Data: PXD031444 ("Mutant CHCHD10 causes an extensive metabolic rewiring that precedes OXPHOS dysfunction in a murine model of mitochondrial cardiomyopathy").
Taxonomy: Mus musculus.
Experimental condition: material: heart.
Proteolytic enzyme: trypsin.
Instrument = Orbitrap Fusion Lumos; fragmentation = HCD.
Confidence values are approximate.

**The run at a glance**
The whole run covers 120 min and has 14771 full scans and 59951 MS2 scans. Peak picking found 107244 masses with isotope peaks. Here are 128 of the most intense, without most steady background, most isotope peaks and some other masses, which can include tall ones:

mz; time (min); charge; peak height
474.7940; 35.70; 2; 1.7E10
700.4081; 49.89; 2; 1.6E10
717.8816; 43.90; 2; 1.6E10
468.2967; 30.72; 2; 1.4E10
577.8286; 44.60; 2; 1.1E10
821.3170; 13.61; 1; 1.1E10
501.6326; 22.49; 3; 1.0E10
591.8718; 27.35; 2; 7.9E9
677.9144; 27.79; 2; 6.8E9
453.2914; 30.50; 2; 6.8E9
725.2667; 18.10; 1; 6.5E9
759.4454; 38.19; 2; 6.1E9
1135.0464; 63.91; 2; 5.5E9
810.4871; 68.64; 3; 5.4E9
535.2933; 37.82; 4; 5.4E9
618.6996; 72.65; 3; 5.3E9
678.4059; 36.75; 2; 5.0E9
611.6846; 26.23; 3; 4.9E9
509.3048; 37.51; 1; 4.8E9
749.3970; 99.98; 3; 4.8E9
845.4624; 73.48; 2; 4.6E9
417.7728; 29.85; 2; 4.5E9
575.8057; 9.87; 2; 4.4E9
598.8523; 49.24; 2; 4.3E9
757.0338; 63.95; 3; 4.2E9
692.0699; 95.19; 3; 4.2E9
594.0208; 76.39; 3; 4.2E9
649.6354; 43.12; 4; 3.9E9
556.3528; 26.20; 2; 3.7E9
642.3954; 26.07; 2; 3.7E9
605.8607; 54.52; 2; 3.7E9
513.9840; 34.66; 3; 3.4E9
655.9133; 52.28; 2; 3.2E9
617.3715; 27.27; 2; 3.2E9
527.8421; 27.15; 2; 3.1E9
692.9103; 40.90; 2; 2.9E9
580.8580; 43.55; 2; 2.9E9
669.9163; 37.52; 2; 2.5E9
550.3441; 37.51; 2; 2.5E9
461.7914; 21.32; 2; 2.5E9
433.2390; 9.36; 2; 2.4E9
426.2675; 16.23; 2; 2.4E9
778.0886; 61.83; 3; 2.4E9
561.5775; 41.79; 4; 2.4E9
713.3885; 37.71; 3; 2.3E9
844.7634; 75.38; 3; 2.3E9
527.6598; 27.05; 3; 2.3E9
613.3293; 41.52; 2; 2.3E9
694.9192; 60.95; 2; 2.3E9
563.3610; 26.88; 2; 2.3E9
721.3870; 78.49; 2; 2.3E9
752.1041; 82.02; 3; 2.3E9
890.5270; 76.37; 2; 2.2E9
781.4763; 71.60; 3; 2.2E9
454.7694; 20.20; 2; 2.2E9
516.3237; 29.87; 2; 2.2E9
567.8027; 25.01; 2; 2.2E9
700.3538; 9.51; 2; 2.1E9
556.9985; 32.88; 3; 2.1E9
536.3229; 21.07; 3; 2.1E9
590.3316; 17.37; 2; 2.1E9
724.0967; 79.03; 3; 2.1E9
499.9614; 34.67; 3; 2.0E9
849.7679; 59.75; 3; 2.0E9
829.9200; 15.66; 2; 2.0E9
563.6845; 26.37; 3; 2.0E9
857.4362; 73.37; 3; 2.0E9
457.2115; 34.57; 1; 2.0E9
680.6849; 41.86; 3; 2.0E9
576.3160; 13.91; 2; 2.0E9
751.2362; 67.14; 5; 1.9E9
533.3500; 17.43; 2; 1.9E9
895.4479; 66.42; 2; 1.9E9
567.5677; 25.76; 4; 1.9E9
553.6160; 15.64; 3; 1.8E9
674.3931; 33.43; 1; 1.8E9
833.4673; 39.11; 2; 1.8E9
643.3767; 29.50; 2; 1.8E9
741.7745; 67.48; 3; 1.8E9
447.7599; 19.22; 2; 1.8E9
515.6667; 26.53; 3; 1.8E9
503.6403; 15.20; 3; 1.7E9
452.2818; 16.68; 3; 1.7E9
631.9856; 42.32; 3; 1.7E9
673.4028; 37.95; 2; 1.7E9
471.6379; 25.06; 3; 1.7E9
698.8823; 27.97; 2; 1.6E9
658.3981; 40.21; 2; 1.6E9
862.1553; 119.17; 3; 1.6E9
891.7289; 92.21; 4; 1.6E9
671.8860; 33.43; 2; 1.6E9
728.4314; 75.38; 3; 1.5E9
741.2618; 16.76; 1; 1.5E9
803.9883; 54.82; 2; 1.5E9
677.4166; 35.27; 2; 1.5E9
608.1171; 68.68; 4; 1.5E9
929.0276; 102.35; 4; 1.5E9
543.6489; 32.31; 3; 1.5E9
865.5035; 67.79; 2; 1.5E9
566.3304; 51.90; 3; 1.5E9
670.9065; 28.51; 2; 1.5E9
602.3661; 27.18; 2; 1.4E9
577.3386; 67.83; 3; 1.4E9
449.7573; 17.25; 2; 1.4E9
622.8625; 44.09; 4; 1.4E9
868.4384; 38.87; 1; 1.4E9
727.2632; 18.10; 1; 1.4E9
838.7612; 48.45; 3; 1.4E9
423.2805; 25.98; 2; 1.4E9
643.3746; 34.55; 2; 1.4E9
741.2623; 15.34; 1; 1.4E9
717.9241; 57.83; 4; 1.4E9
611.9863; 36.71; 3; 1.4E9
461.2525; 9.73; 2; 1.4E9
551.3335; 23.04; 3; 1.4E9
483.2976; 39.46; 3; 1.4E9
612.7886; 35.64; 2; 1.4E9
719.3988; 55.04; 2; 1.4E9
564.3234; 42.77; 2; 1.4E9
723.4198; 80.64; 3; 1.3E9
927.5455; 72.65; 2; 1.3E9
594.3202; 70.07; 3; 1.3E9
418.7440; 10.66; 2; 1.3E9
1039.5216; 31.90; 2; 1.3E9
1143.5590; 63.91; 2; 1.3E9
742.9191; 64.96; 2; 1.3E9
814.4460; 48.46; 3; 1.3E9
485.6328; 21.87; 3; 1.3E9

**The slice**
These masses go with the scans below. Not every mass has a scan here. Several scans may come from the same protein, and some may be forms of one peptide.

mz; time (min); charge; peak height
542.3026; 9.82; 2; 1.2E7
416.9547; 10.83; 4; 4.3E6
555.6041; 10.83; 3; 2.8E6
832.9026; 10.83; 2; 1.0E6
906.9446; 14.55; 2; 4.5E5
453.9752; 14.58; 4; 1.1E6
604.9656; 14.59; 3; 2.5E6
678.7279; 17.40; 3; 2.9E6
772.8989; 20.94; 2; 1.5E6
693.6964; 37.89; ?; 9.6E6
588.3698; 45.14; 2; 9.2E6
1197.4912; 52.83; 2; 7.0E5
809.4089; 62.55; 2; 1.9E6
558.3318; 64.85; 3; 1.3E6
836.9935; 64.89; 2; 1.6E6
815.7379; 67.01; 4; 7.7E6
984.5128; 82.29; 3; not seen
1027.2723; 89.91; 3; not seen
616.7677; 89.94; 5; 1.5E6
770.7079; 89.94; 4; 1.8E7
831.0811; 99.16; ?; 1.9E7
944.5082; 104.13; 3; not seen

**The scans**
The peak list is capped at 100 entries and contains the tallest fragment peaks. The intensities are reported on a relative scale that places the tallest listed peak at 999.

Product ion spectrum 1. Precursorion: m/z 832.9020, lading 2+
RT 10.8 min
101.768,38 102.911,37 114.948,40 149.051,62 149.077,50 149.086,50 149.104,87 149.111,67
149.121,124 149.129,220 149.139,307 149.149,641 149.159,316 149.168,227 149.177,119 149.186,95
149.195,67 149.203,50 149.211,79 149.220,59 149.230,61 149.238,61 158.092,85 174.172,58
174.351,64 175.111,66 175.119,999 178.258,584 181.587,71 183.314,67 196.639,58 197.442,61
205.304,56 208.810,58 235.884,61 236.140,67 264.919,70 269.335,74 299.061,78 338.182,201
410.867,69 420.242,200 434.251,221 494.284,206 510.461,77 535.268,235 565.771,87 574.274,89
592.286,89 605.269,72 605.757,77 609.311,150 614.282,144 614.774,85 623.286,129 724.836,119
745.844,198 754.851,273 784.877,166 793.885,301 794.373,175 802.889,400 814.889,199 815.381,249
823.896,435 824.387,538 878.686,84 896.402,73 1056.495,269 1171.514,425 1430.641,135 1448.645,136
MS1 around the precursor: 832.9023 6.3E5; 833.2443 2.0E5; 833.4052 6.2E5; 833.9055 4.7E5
Match: (tmtpro)-DDYSRDDYRR
Chance of being right: 0.95
From: Eukaryotic translation initiation factor 4B (Eif4b, Q8BGD9)
Labelled peaks: 175.119 (y1 +R); 494.284 (y3 +YR); 609.311 (y4 +D); 565.771 (y8++); 623.286 (y9++ +D); 420.242 (b1 +(tmtpro)-D); 535.268 (b2 +D); 1056.495 (b6); 1171.514 (b7 +D); 745.844 (b9++ +YR); 158.092 (y1-NH3); 592.286 (y4-NH3); 614.282 (y9-H2O++); 614.774 (y9-NH3++); 823.896 (precursor-H2O++); 824.387 (precursor-NH3++)

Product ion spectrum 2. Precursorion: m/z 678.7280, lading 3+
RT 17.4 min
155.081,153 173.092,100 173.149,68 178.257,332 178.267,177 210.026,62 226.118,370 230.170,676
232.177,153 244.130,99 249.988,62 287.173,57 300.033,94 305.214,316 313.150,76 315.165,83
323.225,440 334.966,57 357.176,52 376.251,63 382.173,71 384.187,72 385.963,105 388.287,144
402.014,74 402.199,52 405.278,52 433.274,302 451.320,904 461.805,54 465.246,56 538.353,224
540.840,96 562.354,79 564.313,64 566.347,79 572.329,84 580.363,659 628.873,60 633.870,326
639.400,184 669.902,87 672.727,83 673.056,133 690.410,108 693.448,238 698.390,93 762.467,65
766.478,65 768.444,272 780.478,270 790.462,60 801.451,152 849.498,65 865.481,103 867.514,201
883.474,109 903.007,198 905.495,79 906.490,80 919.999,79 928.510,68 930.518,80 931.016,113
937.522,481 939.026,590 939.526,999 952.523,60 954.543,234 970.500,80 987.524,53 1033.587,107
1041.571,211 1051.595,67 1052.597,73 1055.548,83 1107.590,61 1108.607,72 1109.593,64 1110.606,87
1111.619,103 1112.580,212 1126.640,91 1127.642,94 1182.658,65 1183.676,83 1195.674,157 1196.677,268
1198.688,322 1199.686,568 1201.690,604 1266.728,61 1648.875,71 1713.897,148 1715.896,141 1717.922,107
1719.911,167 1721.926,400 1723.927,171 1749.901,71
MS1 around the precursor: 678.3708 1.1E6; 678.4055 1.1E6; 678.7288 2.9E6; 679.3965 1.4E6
Match: (tmtpro)-QGK(tmtpro)GTADETSK(tmtpro)
Chance of being right: 0.99
From: AP-2 complex subunit mu (Ap2m1, P84091)
Labelled peaks: 451.320 (y1 +K(tmtpro)); 538.353 (y2 +S); 639.400 (y3 +T); 768.444 (y4 +E); 883.474 (y5 +D); 1055.548 (y7 +TA); 1112.580 (y8 +G); 801.451 (y10++ +GK(tmtpro)); 433.274 (b1 +(tmtpro)-Q); 461.805 (b3++ +GK(tmtpro)); 540.840 (b5++ +GT); 1266.728 (b7 +AD); 633.870 (b7++); 698.390 (b8++ +E); 405.278 (a1); 672.727 (precursor-H2O+++); 673.056 (precursor-NH3+++); 305.214 (cleaved tag)

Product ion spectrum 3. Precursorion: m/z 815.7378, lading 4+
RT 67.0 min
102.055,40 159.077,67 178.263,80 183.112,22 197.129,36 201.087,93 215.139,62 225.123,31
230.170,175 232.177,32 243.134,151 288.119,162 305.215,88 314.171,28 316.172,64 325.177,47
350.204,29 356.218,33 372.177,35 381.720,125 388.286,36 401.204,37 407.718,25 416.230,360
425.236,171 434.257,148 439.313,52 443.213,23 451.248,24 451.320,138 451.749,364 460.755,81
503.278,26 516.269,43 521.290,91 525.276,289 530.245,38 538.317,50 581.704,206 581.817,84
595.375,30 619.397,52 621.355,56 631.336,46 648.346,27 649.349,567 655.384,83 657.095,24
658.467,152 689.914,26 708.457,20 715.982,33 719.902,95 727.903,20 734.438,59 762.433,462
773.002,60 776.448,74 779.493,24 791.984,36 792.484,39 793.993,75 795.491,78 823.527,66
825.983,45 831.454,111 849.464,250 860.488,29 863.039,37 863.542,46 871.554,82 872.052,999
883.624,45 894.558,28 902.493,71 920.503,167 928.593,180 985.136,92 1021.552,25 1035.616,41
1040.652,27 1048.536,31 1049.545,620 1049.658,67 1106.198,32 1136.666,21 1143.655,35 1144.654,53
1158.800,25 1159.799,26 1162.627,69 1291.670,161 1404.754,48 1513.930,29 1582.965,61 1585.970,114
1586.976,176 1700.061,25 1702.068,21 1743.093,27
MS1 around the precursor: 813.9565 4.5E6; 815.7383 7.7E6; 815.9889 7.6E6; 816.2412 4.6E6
Match: (tmtpro)-ESQISAEIELLPTNDK(tmtpro)K(tmtpro)K(tmtpro)
Chance of being right: 0.99
From: AP-2 complex subunit mu (Ap2m1, P84091)
Labelled peaks: 451.320 (y1 +K(tmtpro)); 883.624 (y2 +K(tmtpro)); 658.467 (y3++ +K(tmtpro)); 439.313 (y3+++); 715.982 (y4++ +D); 773.002 (y5++ +N); 823.527 (y6++ +T); 1743.093 (y7 +P); 872.052 (y7++); 581.704 (y7+++); 928.593 (y8++ +L); 619.397 (y8+++); 985.136 (y9++ +L); 657.095 (y9+++); 1049.658 (y10++ +E); 1106.198 (y11++ +I); 434.257 (b1 +(tmtpro)-E); 521.290 (b2 +S); 649.349 (b3 +Q); 762.433 (b4 +I); 849.464 (b5 +S); 920.503 (b6 +A); 1049.545 (b7 +E); 1162.627 (b8 +I); 1291.670 (b9 +E); 1404.754 (b10 +L); 863.039 (y7-H2O++); 863.542 (y7-NH3++); 1040.652 (y10-H2O++); 503.278 (b2-H2O); 631.336 (b3-H2O); 831.454 (b5-H2O); 902.493 (b6-H2O); 621.355 (a3); 734.438 (a4); 1021.552 (a7); 159.077 (internal SA); 201.087 (internal AE); 215.139 (internal EI-CO); 225.123 (internal EI-H2O); 243.134 (internal EI); 288.119 (internal SAE); 314.171 (internal AEI); 356.218 (internal IEL); 372.177 (internal EIE); 401.204 (internal ISAE); 443.213 (internal AEIE); 102.055 (imm. E); 305.215 (cleaved tag)

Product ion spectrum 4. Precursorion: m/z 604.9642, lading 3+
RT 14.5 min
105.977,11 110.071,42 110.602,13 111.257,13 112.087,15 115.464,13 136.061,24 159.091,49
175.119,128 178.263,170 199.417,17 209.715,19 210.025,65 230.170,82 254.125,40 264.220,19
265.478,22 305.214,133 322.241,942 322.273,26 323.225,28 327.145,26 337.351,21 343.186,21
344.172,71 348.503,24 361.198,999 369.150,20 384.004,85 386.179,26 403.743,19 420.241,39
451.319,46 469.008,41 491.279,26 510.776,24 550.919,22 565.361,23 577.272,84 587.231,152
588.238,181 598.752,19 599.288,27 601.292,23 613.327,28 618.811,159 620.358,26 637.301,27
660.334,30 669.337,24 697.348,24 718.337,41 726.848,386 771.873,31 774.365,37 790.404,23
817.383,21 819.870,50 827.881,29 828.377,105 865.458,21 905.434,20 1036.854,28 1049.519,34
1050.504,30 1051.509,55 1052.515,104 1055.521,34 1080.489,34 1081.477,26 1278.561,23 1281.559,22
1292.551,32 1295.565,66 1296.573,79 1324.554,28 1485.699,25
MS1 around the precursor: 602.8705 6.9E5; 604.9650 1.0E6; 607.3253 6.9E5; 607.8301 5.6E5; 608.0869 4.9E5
Match: NRDSDK(tmtpro)TDTDWR
Chance of being right: 0.99
From: Eukaryotic translation initiation factor 4B (Eif4b, Q8BGD9)
Labelled peaks: 175.119 (y1 +R); 361.198 (y2 +W); 577.272 (y4 +TD); 613.327 (y7++ +K(tmtpro)TD); 771.873 (y10++ +DSD); 386.179 (b3 +NRD); 588.238 (b5 +SD); 510.776 (b6++ +K(tmtpro)); 618.811 (b8++ +TD); 669.337 (b9++ +T); 726.848 (b10++ +D); 343.186 (y2-H2O); 344.172 (y2-NH3); 254.125 (b2-NH3); 369.150 (b3-NH3); 660.334 (b9-H2O++); 718.337 (b10-NH3++); 599.288 (precursor-NH3+++); 112.087 (imm. R-NH3); 159.091 (imm. W); 305.214 (cleaved tag)

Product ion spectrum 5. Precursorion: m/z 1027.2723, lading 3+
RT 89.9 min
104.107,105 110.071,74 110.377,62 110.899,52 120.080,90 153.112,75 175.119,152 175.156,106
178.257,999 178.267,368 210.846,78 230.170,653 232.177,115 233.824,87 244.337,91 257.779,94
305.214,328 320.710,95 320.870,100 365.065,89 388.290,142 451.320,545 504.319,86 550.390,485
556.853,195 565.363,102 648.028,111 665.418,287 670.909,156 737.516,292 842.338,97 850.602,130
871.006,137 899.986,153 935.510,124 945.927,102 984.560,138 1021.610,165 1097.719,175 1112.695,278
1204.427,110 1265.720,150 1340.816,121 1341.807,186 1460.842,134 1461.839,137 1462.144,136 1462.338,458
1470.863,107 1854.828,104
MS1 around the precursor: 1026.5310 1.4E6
Match: (tmtpro)-K(tmtpro)IFDIDEAEEAIK(tmtpro)DVK(tmtpro)
Chance of being right: 0.99
From: Eukaryotic translation initiation factor 2 subunit 2 (Eif2s2, Q99L45)
Labelled peaks: 451.320 (y1 +K(tmtpro)); 550.390 (y2 +V); 665.418 (y3 +D); 1097.719 (y4 +K(tmtpro)); 984.560 (y12++); 737.516 (b1 +(tmtpro)-K(tmtpro)); 850.602 (b2 +I); 1112.695 (b4 +FD); 556.853 (b4++); 1340.816 (b6 +ID); 670.909 (b6++); 899.986 (b10++); 935.510 (b11++ +A); 1265.720 (b14++ +IK(tmtpro)D); 120.080 (imm. F); 305.214 (cleaved tag)

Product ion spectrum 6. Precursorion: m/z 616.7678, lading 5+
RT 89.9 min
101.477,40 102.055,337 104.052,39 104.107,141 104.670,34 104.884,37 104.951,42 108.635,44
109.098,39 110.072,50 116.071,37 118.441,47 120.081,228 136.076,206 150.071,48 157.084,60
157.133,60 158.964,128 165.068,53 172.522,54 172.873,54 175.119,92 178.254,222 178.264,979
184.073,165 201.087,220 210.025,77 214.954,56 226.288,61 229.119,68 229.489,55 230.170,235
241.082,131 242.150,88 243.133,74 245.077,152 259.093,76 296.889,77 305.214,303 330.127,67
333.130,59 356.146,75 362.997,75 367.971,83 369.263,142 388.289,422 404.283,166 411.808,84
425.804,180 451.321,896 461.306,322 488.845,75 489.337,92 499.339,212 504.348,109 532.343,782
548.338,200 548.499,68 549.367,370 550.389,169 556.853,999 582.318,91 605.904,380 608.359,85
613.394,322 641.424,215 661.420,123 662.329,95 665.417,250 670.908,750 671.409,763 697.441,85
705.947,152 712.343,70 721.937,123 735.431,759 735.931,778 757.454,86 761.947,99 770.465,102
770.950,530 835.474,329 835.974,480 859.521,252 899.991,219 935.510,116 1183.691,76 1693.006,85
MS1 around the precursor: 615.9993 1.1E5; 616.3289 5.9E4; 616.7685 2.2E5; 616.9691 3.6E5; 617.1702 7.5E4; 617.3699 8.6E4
The same neutral mass as scan 5, at another charge and at about the same time. Shared peaks include scan 5's b4++, b6++, b10++, b11++, y1, y2 and y3.
Match: (tmtpro)-K(tmtpro)IFDIDEAEEAIK(tmtpro)DVK(tmtpro)
Chance of being right: 0.99
From: Eukaryotic translation initiation factor 2 subunit 2 (Eif2s2, Q99L45)
Labelled peaks: 451.321 (y1 +K(tmtpro)); 550.389 (y2 +V); 665.417 (y3 +D); 549.367 (y4++ +K(tmtpro)); 605.904 (y5++ +I); 641.424 (y6++ +A); 705.947 (y7++ +E); 770.465 (y8++ +E); 369.263 (b1++ +(tmtpro)-K(tmtpro)); 425.804 (b2++ +I); 499.339 (b3++ +F); 556.853 (b4++ +D); 613.394 (b5++ +I); 670.908 (b6++ +D); 735.431 (b7++ +E); 770.950 (b8++ +A); 835.474 (b9++ +E); 899.991 (b10++ +E); 935.510 (b11++ +A); 548.338 (b4-NH3++); 761.947 (b8-H2O++); 201.087 (internal EA); 229.119 (internal DI); 241.082 (internal EE-H2O); 245.077 (internal DE); 259.093 (internal EE); 330.127 (internal EAE); 661.420 (internal IK(tmtpro)D); 102.055 (imm. E); 120.081 (imm. F); 305.214 (cleaved tag); 671.409 (b6++ iso1); 735.931 (b7++ iso1); 835.974 (b9++ iso1)

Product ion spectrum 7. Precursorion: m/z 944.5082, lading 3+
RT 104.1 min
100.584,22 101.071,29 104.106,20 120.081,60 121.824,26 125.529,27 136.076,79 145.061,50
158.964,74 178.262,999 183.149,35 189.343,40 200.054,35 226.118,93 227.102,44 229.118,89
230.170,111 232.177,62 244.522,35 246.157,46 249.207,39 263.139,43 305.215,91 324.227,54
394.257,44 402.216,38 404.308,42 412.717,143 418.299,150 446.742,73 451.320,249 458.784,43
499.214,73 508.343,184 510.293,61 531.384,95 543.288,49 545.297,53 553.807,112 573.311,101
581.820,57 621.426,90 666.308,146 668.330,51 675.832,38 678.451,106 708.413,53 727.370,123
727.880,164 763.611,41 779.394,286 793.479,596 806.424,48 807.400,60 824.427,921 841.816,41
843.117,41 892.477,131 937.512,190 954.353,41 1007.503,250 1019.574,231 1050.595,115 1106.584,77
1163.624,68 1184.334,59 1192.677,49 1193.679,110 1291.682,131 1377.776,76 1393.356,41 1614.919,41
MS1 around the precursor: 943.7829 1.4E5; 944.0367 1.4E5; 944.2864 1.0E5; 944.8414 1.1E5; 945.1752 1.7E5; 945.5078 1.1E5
Match: (tmtpro)-LLFDPESGQYVEVLLPPSPSPSR
Chance of being right: 0.99
From: Proline rich basic protein 1 (Prob1, A0A087WR45)
Labelled peaks: 543.288 (y5); 727.370 (y7 +PS); 824.427 (y8 +P); 412.717 (y8++); 937.512 (y9 +L); 1050.595 (y10 +L); 1377.776 (y13 +VEV); 418.299 (b1 +(tmtpro)-L); 531.384 (b2 +L); 678.451 (b3 +F); 793.479 (b4 +D); 1019.574 (b6 +PE); 1163.624 (b8 +SG); 1291.682 (b9 +Q); 263.139 (y5-H2O++); 806.424 (y8-H2O); 807.400 (y8-NH3); 145.061 (internal SG); 227.102 (internal PE); 229.118 (internal VE); 324.227 (internal LLP); 499.214 (internal PESGQ); 101.071 (imm. Q); 120.081 (imm. F); 136.076 (imm. Y); 305.215 (cleaved tag)

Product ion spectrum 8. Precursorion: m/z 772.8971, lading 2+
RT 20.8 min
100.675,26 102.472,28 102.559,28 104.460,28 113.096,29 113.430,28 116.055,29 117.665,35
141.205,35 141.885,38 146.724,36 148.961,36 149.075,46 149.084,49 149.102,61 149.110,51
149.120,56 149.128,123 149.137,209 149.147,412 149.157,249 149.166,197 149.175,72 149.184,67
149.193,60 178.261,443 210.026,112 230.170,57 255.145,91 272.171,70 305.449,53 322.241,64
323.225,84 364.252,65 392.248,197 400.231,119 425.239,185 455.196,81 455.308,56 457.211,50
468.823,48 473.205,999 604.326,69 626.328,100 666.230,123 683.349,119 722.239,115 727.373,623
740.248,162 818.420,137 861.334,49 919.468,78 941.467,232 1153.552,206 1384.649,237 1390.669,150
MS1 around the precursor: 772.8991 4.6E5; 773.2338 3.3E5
Match: (tmtpro)-SPDVDTPEQPR
Chance of being right: 0.99
From: Proline rich basic protein 1 (Prob1, A0A087WR45)
Labelled peaks: 272.171 (y2 +PR); 400.231 (y3 +Q); 626.328 (y5 +PE); 727.373 (y6 +T); 941.467 (y8 +VD); 1153.552 (y10 +PD); 392.248 (b1 +(tmtpro)-S); 604.326 (b3 +PD); 818.420 (b5 +VD); 919.468 (b6 +T); 255.145 (y2-NH3); 364.252 (a1)

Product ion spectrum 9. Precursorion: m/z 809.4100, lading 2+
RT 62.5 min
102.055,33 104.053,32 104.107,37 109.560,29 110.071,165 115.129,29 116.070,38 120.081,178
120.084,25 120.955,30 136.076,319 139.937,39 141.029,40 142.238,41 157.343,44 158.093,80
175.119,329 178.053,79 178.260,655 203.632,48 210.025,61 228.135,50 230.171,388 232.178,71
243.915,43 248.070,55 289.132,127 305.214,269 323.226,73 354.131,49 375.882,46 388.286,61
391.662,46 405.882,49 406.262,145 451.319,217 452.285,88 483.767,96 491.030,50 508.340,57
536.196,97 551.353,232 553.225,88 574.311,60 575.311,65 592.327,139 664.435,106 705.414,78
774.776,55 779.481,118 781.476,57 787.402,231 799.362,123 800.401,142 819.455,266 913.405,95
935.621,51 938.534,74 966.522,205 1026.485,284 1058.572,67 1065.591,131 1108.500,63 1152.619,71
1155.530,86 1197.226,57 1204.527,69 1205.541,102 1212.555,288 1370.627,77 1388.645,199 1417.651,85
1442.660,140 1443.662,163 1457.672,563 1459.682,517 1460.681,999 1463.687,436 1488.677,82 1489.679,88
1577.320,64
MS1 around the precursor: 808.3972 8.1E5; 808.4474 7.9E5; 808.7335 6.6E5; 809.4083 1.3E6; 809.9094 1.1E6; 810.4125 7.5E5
Match: (tmtpro)-TGELNFVSC(cam)MR
Chance of being right: 0.99
From: Ester hydrolase C11orf54 homolog (Q91V76)
Labelled peaks: 175.119 (y1 +R); 553.225 (y4 +SC(cam)M); 799.362 (y6 +FV); 913.405 (y7 +N); 1026.485 (y8 +L); 1155.530 (y9 +E); 1212.555 (y10 +G); 406.262 (b1 +(tmtpro)-T); 592.327 (b3 +GE); 705.414 (b4 +L); 819.455 (b5 +N); 966.522 (b6 +F); 1065.591 (b7 +V); 1152.619 (b8 +S); 158.093 (y1-NH3); 289.132 (y2-NH3); 536.196 (y4-NH3); 574.311 (b3-H2O); 938.534 (a6); 800.401 (precursor-H2O++); 102.055 (imm. E); 104.053 (imm. M); 120.081 (imm. F); 305.214 (cleaved tag)

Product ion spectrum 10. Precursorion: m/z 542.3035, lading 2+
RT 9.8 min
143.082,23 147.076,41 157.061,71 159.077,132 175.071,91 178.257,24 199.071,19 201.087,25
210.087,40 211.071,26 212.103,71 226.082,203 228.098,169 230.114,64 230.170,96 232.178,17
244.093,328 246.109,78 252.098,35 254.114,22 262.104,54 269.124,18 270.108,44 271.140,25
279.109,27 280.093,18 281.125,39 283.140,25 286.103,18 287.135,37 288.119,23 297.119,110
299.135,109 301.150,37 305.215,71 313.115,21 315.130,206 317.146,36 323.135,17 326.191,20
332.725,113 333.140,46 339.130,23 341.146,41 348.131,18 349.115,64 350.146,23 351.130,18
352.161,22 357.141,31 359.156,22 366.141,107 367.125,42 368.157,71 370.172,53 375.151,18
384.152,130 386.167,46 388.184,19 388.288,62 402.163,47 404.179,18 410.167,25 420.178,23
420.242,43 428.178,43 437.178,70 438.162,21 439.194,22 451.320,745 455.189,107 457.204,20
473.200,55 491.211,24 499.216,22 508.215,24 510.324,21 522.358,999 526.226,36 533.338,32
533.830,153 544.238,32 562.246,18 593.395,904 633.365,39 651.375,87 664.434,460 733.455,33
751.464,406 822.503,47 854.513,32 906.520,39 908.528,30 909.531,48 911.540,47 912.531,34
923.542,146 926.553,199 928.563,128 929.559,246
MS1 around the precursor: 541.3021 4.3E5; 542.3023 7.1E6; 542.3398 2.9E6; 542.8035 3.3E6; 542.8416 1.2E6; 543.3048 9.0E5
Match: SSSASVGGK(tmtpro)
Chance of being right: 0.70
Labelled peaks: 451.320 (y1 +K(tmtpro)); 664.434 (y4 +VGG); 751.464 (y5 +S); 822.503 (y6 +A); 909.531 (y7 +S); 175.071 (b2 +SS); 262.104 (b3 +S); 333.140 (b4 +A); 420.178 (b5 +S); 733.455 (y5-H2O); 157.061 (b2-H2O); 244.093 (b3-H2O); 315.130 (b4-H2O); 402.163 (b5-H2O); 147.076 (a2); 228.098 (internal SSA-H2O); 246.109 (internal SSA); 301.150 (internal SVGG); 305.215 (cleaved tag)

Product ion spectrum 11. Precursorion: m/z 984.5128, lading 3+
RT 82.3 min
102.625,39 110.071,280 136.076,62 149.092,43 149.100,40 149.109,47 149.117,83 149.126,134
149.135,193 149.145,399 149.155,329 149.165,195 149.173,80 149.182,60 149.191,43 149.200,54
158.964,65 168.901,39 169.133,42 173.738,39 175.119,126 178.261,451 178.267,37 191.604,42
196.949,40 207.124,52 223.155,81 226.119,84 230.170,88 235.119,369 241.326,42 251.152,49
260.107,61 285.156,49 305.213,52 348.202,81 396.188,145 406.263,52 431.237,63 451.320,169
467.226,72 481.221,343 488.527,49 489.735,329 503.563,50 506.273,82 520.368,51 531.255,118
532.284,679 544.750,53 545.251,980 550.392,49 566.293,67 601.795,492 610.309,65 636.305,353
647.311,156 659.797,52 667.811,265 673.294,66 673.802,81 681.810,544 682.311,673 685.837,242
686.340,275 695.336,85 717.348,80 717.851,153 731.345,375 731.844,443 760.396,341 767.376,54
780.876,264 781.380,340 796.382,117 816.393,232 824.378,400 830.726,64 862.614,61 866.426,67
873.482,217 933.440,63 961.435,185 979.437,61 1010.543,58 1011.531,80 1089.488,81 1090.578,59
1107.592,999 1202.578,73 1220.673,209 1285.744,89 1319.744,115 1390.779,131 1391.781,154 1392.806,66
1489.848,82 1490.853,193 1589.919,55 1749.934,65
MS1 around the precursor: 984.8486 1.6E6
Match: not identified

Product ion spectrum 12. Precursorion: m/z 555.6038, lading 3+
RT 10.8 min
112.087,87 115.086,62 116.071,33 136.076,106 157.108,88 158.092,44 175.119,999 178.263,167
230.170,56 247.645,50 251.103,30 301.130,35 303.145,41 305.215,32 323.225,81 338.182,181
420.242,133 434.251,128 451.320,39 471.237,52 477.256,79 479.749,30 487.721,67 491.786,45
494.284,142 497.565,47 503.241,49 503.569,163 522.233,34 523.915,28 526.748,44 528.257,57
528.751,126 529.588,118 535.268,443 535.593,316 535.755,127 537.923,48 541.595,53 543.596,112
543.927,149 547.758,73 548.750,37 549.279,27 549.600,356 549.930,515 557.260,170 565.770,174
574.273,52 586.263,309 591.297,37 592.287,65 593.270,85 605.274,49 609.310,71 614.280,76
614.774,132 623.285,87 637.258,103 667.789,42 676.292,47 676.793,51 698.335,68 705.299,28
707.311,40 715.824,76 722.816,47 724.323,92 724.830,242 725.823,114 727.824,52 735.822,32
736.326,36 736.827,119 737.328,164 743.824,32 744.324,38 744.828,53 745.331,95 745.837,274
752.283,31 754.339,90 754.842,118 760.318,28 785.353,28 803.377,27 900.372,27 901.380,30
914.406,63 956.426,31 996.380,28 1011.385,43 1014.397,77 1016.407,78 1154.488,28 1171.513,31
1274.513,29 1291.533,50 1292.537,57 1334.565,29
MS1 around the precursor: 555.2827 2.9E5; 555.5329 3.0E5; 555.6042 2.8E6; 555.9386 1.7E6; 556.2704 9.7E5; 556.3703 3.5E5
Same neutral mass as scan 1, at another charge and at about the same time. Shared peaks include scan 1's b2, b7, b9++, y1, y3, y4, y8++ and y9++.
Match: (tmtpro)-DDYSRDDYRR
Chance of being right: 0.99
From: Eukaryotic translation initiation factor 4B (Eif4b, Q8BGD9)
Labelled peaks: 175.119 (y1 +R); 494.284 (y3 +YR); 247.645 (y3++); 609.310 (y4 +D); 565.770 (y8++); 623.285 (y9++ +D); 420.242 (b1 +(tmtpro)-D); 535.268 (b2 +D); 698.335 (b3 +Y); 785.353 (b4 +S); 471.237 (b5++ +R); 528.751 (b6++ +D); 1171.513 (b7 +D); 586.263 (b7++); 1334.565 (b8 +Y); 667.789 (b8++); 745.837 (b9++ +R); 157.108 (y1-H2O); 158.092 (y1-NH3); 477.256 (y3-NH3); 591.297 (y4-H2O); 592.287 (y4-NH3); 707.311 (y5-NH3); 557.260 (y8-NH3++); 614.280 (y9-H2O++); 614.774 (y9-NH3++); 1154.488 (b7-NH3); 737.328 (b9-NH3++); 549.600 (precursor-H2O+++); 549.930 (precursor-NH3+++); 251.103 (internal YS); 522.233 (internal DYSR); 112.087 (imm. R-NH3); 136.076 (imm. Y); 305.215 (cleaved tag)

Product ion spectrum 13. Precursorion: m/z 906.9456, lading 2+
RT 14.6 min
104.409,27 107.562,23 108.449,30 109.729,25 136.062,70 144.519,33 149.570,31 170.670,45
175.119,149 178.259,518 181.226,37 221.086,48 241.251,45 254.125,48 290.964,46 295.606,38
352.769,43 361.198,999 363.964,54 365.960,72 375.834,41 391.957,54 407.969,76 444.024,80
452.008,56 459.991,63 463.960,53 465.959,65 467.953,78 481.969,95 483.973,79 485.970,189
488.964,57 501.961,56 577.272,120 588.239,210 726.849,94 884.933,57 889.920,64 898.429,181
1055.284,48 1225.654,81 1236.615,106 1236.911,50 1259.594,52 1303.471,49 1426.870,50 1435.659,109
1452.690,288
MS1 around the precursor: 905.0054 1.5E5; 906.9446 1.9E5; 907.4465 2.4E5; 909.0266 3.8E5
The same neutral mass as scan 4, at another charge and at about the same time. Shared peaks include scan 4's b5, b10++, y1, y2 and y4.
Match: NRDSDK(tmtpro)TDTDWR
Chance of being right: 0.65
From: Eukaryotic translation initiation factor 4B (Eif4b, Q8BGD9), if the peptide is right
Labelled peaks: 175.119 (y1 +R); 361.198 (y2 +W); 577.272 (y4 +TD); 1225.654 (y7 +K(tmtpro)TD); 588.239 (b5); 1236.615 (b8 +K(tmtpro)TD); 1452.690 (b10 +TD); 726.849 (b10++); 254.125 (b2-NH3); 1435.659 (b10-NH3); 898.429 (precursor-NH3++)

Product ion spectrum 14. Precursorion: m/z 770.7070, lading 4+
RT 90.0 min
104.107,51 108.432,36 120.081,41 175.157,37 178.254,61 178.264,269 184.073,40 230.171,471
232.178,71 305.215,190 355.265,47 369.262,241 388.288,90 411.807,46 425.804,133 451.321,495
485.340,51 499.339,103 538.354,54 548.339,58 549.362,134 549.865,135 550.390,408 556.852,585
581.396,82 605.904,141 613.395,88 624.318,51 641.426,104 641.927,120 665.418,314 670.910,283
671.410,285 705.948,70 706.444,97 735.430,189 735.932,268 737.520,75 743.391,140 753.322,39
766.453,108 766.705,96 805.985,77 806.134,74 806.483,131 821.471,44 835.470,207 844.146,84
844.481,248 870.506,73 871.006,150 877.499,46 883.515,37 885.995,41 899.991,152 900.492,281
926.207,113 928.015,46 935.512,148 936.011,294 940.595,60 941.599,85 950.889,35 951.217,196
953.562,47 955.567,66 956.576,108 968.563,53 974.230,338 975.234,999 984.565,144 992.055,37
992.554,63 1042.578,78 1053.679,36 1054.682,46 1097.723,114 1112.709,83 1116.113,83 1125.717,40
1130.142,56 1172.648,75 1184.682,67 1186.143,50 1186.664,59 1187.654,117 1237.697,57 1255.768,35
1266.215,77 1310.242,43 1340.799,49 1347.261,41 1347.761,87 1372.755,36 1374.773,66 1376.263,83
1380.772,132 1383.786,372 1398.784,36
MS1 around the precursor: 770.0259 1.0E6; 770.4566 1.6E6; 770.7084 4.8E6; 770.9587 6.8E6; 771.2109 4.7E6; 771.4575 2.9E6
The same neutral mass as scan 6, at another charge and at about the same time. The peaks in common include that scan's b11++, y1, y2, y3, y4++, y5++, y6++ and y7++.
Match: (tmtpro)-K(tmtpro)IFDIDEAEEAIK(tmtpro)DVK(tmtpro)
Chance of being right: 0.99
From: Eukaryotic translation initiation factor 2 subunit 2 (Eif2s2, Q99L45)
Labelled peaks: 451.321 (y1 +K(tmtpro)); 550.390 (y2 +V); 665.418 (y3 +D); 1097.723 (y4 +K(tmtpro)); 549.362 (y4++); 605.904 (y5++ +I); 641.426 (y6++ +A); 705.948 (y7++ +E); 805.985 (y9++ +AE); 870.506 (y10++ +E); 928.015 (y11++ +D); 984.565 (y12++ +I); 737.520 (b1 +(tmtpro)-K(tmtpro)); 369.262 (b1++); 425.804 (b2++ +I); 499.339 (b3++ +F); 1112.709 (b4 +D); 556.852 (b4++); 613.395 (b5++ +I); 1340.799 (b6 +D); 670.910 (b6++); 735.430 (b7++ +E); 835.470 (b9++ +AE); 899.991 (b10++ +E); 935.512 (b11++ +A); 992.055 (b12++ +I); 844.146 (b14+++ +K(tmtpro)D); 548.339 (b4-NH3++); 766.453 (precursor-NH3++++); 120.081 (imm. F); 305.215 (cleaved tag); 549.865 (y4++ iso1); 641.927 (y6++ iso1); 671.410 (b6++ iso1); 706.444 (y7++ iso1); 735.932 (b7++ iso1); 766.705 (precursor-NH3++++ iso1); 806.483 (y9++ iso1); 871.006 (y10++ iso1); 900.492 (b10++ iso1); 936.011 (b11++ iso1); 992.554 (b12++ iso1)

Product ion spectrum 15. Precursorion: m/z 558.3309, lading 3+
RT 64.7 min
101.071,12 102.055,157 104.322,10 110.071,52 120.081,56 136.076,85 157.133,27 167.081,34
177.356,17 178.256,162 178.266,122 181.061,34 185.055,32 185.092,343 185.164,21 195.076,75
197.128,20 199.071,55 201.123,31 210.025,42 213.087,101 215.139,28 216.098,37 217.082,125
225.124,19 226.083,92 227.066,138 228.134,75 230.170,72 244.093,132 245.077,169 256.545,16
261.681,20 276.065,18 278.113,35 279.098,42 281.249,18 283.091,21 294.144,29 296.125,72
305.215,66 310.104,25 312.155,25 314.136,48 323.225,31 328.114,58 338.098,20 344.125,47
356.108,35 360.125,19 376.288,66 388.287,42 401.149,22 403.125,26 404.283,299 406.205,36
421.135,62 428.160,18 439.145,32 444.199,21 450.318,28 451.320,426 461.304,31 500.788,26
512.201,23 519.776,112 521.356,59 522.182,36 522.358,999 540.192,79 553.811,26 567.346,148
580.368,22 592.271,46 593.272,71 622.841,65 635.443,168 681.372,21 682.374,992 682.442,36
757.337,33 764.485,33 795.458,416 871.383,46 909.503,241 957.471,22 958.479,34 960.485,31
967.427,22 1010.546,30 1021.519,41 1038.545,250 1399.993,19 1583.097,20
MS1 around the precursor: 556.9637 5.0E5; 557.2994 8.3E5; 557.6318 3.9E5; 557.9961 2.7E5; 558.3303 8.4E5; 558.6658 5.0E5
Match: (tmtpro)-VYDLNEIAK(tmtpro)
Chance of being right: 0.99
From: Ester hydrolase C11orf54 homolog (Q91V76)
Labelled peaks: 451.320 (y1 +K(tmtpro)); 522.358 (y2 +A); 261.681 (y2++); 635.443 (y3 +I); 764.485 (y4 +E); 404.283 (b1 +(tmtpro)-V); 567.346 (b2 +Y); 682.374 (b3 +D); 795.458 (b4 +L); 909.503 (b5 +N); 1038.545 (b6 +E); 1021.519 (b6-NH3); 376.288 (a1); 1010.546 (a6); 216.098 (internal NE-CO); 226.083 (internal NE-H2O); 228.134 (internal LN); 244.093 (internal NE); 279.098 (internal YD); 102.055 (imm. E); 136.076 (imm. Y); 305.215 (cleaved tag)

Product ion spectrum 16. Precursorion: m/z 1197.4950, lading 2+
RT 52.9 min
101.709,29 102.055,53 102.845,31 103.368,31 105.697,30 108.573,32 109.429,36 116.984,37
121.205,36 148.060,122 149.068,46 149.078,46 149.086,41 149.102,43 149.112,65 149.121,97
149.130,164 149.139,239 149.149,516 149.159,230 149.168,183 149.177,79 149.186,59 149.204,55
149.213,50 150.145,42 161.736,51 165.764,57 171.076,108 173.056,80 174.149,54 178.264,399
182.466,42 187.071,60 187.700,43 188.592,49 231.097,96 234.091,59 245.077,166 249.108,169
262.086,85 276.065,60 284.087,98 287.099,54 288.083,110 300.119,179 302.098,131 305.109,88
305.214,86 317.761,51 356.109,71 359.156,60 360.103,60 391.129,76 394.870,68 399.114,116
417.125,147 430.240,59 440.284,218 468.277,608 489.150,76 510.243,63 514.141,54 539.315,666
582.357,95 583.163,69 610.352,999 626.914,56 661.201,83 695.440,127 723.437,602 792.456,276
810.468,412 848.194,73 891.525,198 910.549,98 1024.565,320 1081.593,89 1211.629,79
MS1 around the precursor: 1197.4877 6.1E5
Match: (tmtpro)-YAALSVDGEDEDEGDDC(cam)TE
Chance of being right: 0.99
From: Eukaryotic translation initiation factor 4B (Eif4b, Q8BGD9)
Labelled peaks: 148.060 (y1 +E); 249.108 (y2 +T); 468.277 (b1 +(tmtpro)-Y); 539.315 (b2 +A); 610.352 (b3 +A); 723.437 (b4 +L); 810.468 (b5 +S); 1024.565 (b7 +VD); 1081.593 (b8 +G); 231.097 (y2-H2O); 391.129 (y3-H2O); 792.456 (b5-H2O); 891.525 (b6-H2O); 440.284 (a1); 582.357 (a3); 695.440 (a4); 173.056 (internal DG); 187.071 (internal GE); 234.091 (internal C(cam)T-CO); 245.077 (internal ED); 262.086 (internal C(cam)T); 276.065 (internal DC(cam)); 284.087 (internal DGE-H2O); 288.083 (internal GDD); 302.098 (internal DGE); 359.156 (internal SVDG); 360.103 (internal DED); 417.125 (internal DGED); 489.150 (internal EDED); 102.055 (imm. E); 305.214 (cleaved tag)

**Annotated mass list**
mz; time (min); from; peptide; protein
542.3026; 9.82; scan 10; SSSASVGGK(tmtpro) (uncertain); -
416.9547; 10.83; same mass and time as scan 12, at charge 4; (tmtpro)-DDYSRDDYRR; Eif4b
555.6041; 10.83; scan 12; (tmtpro)-DDYSRDDYRR; Eif4b
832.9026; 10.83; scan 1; (tmtpro)-DDYSRDDYRR; Eif4b
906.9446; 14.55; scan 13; NRDSDK(tmtpro)TDTDWR (uncertain); Eif4b, if the peptide is right
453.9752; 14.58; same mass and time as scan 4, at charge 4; NRDSDK(tmtpro)TDTDWR; Eif4b
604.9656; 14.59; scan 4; NRDSDK(tmtpro)TDTDWR; Eif4b
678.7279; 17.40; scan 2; (tmtpro)-QGK(tmtpro)GTADETSK(tmtpro); Ap2m1
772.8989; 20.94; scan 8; (tmtpro)-SPDVDTPEQPR; Prob1
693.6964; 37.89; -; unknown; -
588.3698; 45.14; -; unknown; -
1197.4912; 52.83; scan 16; (tmtpro)-YAALSVDGEDEDEGDDC(cam)TE; Eif4b
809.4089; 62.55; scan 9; (tmtpro)-TGELNFVSC(cam)MR; Ester hydrolase C11orf54 homolog (Q91V76)
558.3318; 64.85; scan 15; (tmtpro)-VYDLNEIAK(tmtpro); Ester hydrolase C11orf54 homolog (Q91V76)
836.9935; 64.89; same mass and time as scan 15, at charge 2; (tmtpro)-VYDLNEIAK(tmtpro); Ester hydrolase C11orf54 homolog (Q91V76)
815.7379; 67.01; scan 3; (tmtpro)-ESQISAEIELLPTNDK(tmtpro)K(tmtpro)K(tmtpro); Ap2m1
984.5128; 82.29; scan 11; unknown; -
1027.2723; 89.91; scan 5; (tmtpro)-K(tmtpro)IFDIDEAEEAIK(tmtpro)DVK(tmtpro); Eif2s2
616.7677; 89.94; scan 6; (tmtpro)-K(tmtpro)IFDIDEAEEAIK(tmtpro)DVK(tmtpro); Eif2s2
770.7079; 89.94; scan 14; (tmtpro)-K(tmtpro)IFDIDEAEEAIK(tmtpro)DVK(tmtpro); Eif2s2
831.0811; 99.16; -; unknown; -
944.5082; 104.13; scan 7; (tmtpro)-LLFDPESGQYVEVLLPPSPSPSR; Prob1

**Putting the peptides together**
- Scans 1, 4, 12 and 16: 3 peptides of Eukaryotic translation initiation factor 4B (Eif4b, Q8BGD9). These scans cover residues 189-200, 314-323 and 593-611 of its 611 residues. Scan 13 may belong here too.
- Scans 2 and 3: 2 peptides of AP-2 complex subunit mu (Ap2m1, P84091). These scans cover residues 225-235 and 363-380 of its 435 residues.
- Scans 7 and 8: 2 peptides of Proline rich basic protein 1 (Prob1, A0A087WR45). These scans cover residues 576-586 and 896-918 of its 1010 residues.
- Scans 9 and 15: 2 peptides of Ester hydrolase C11orf54 homolog (Q91V76). These scans cover residues 77-85 and 179-189 of its 315 residues.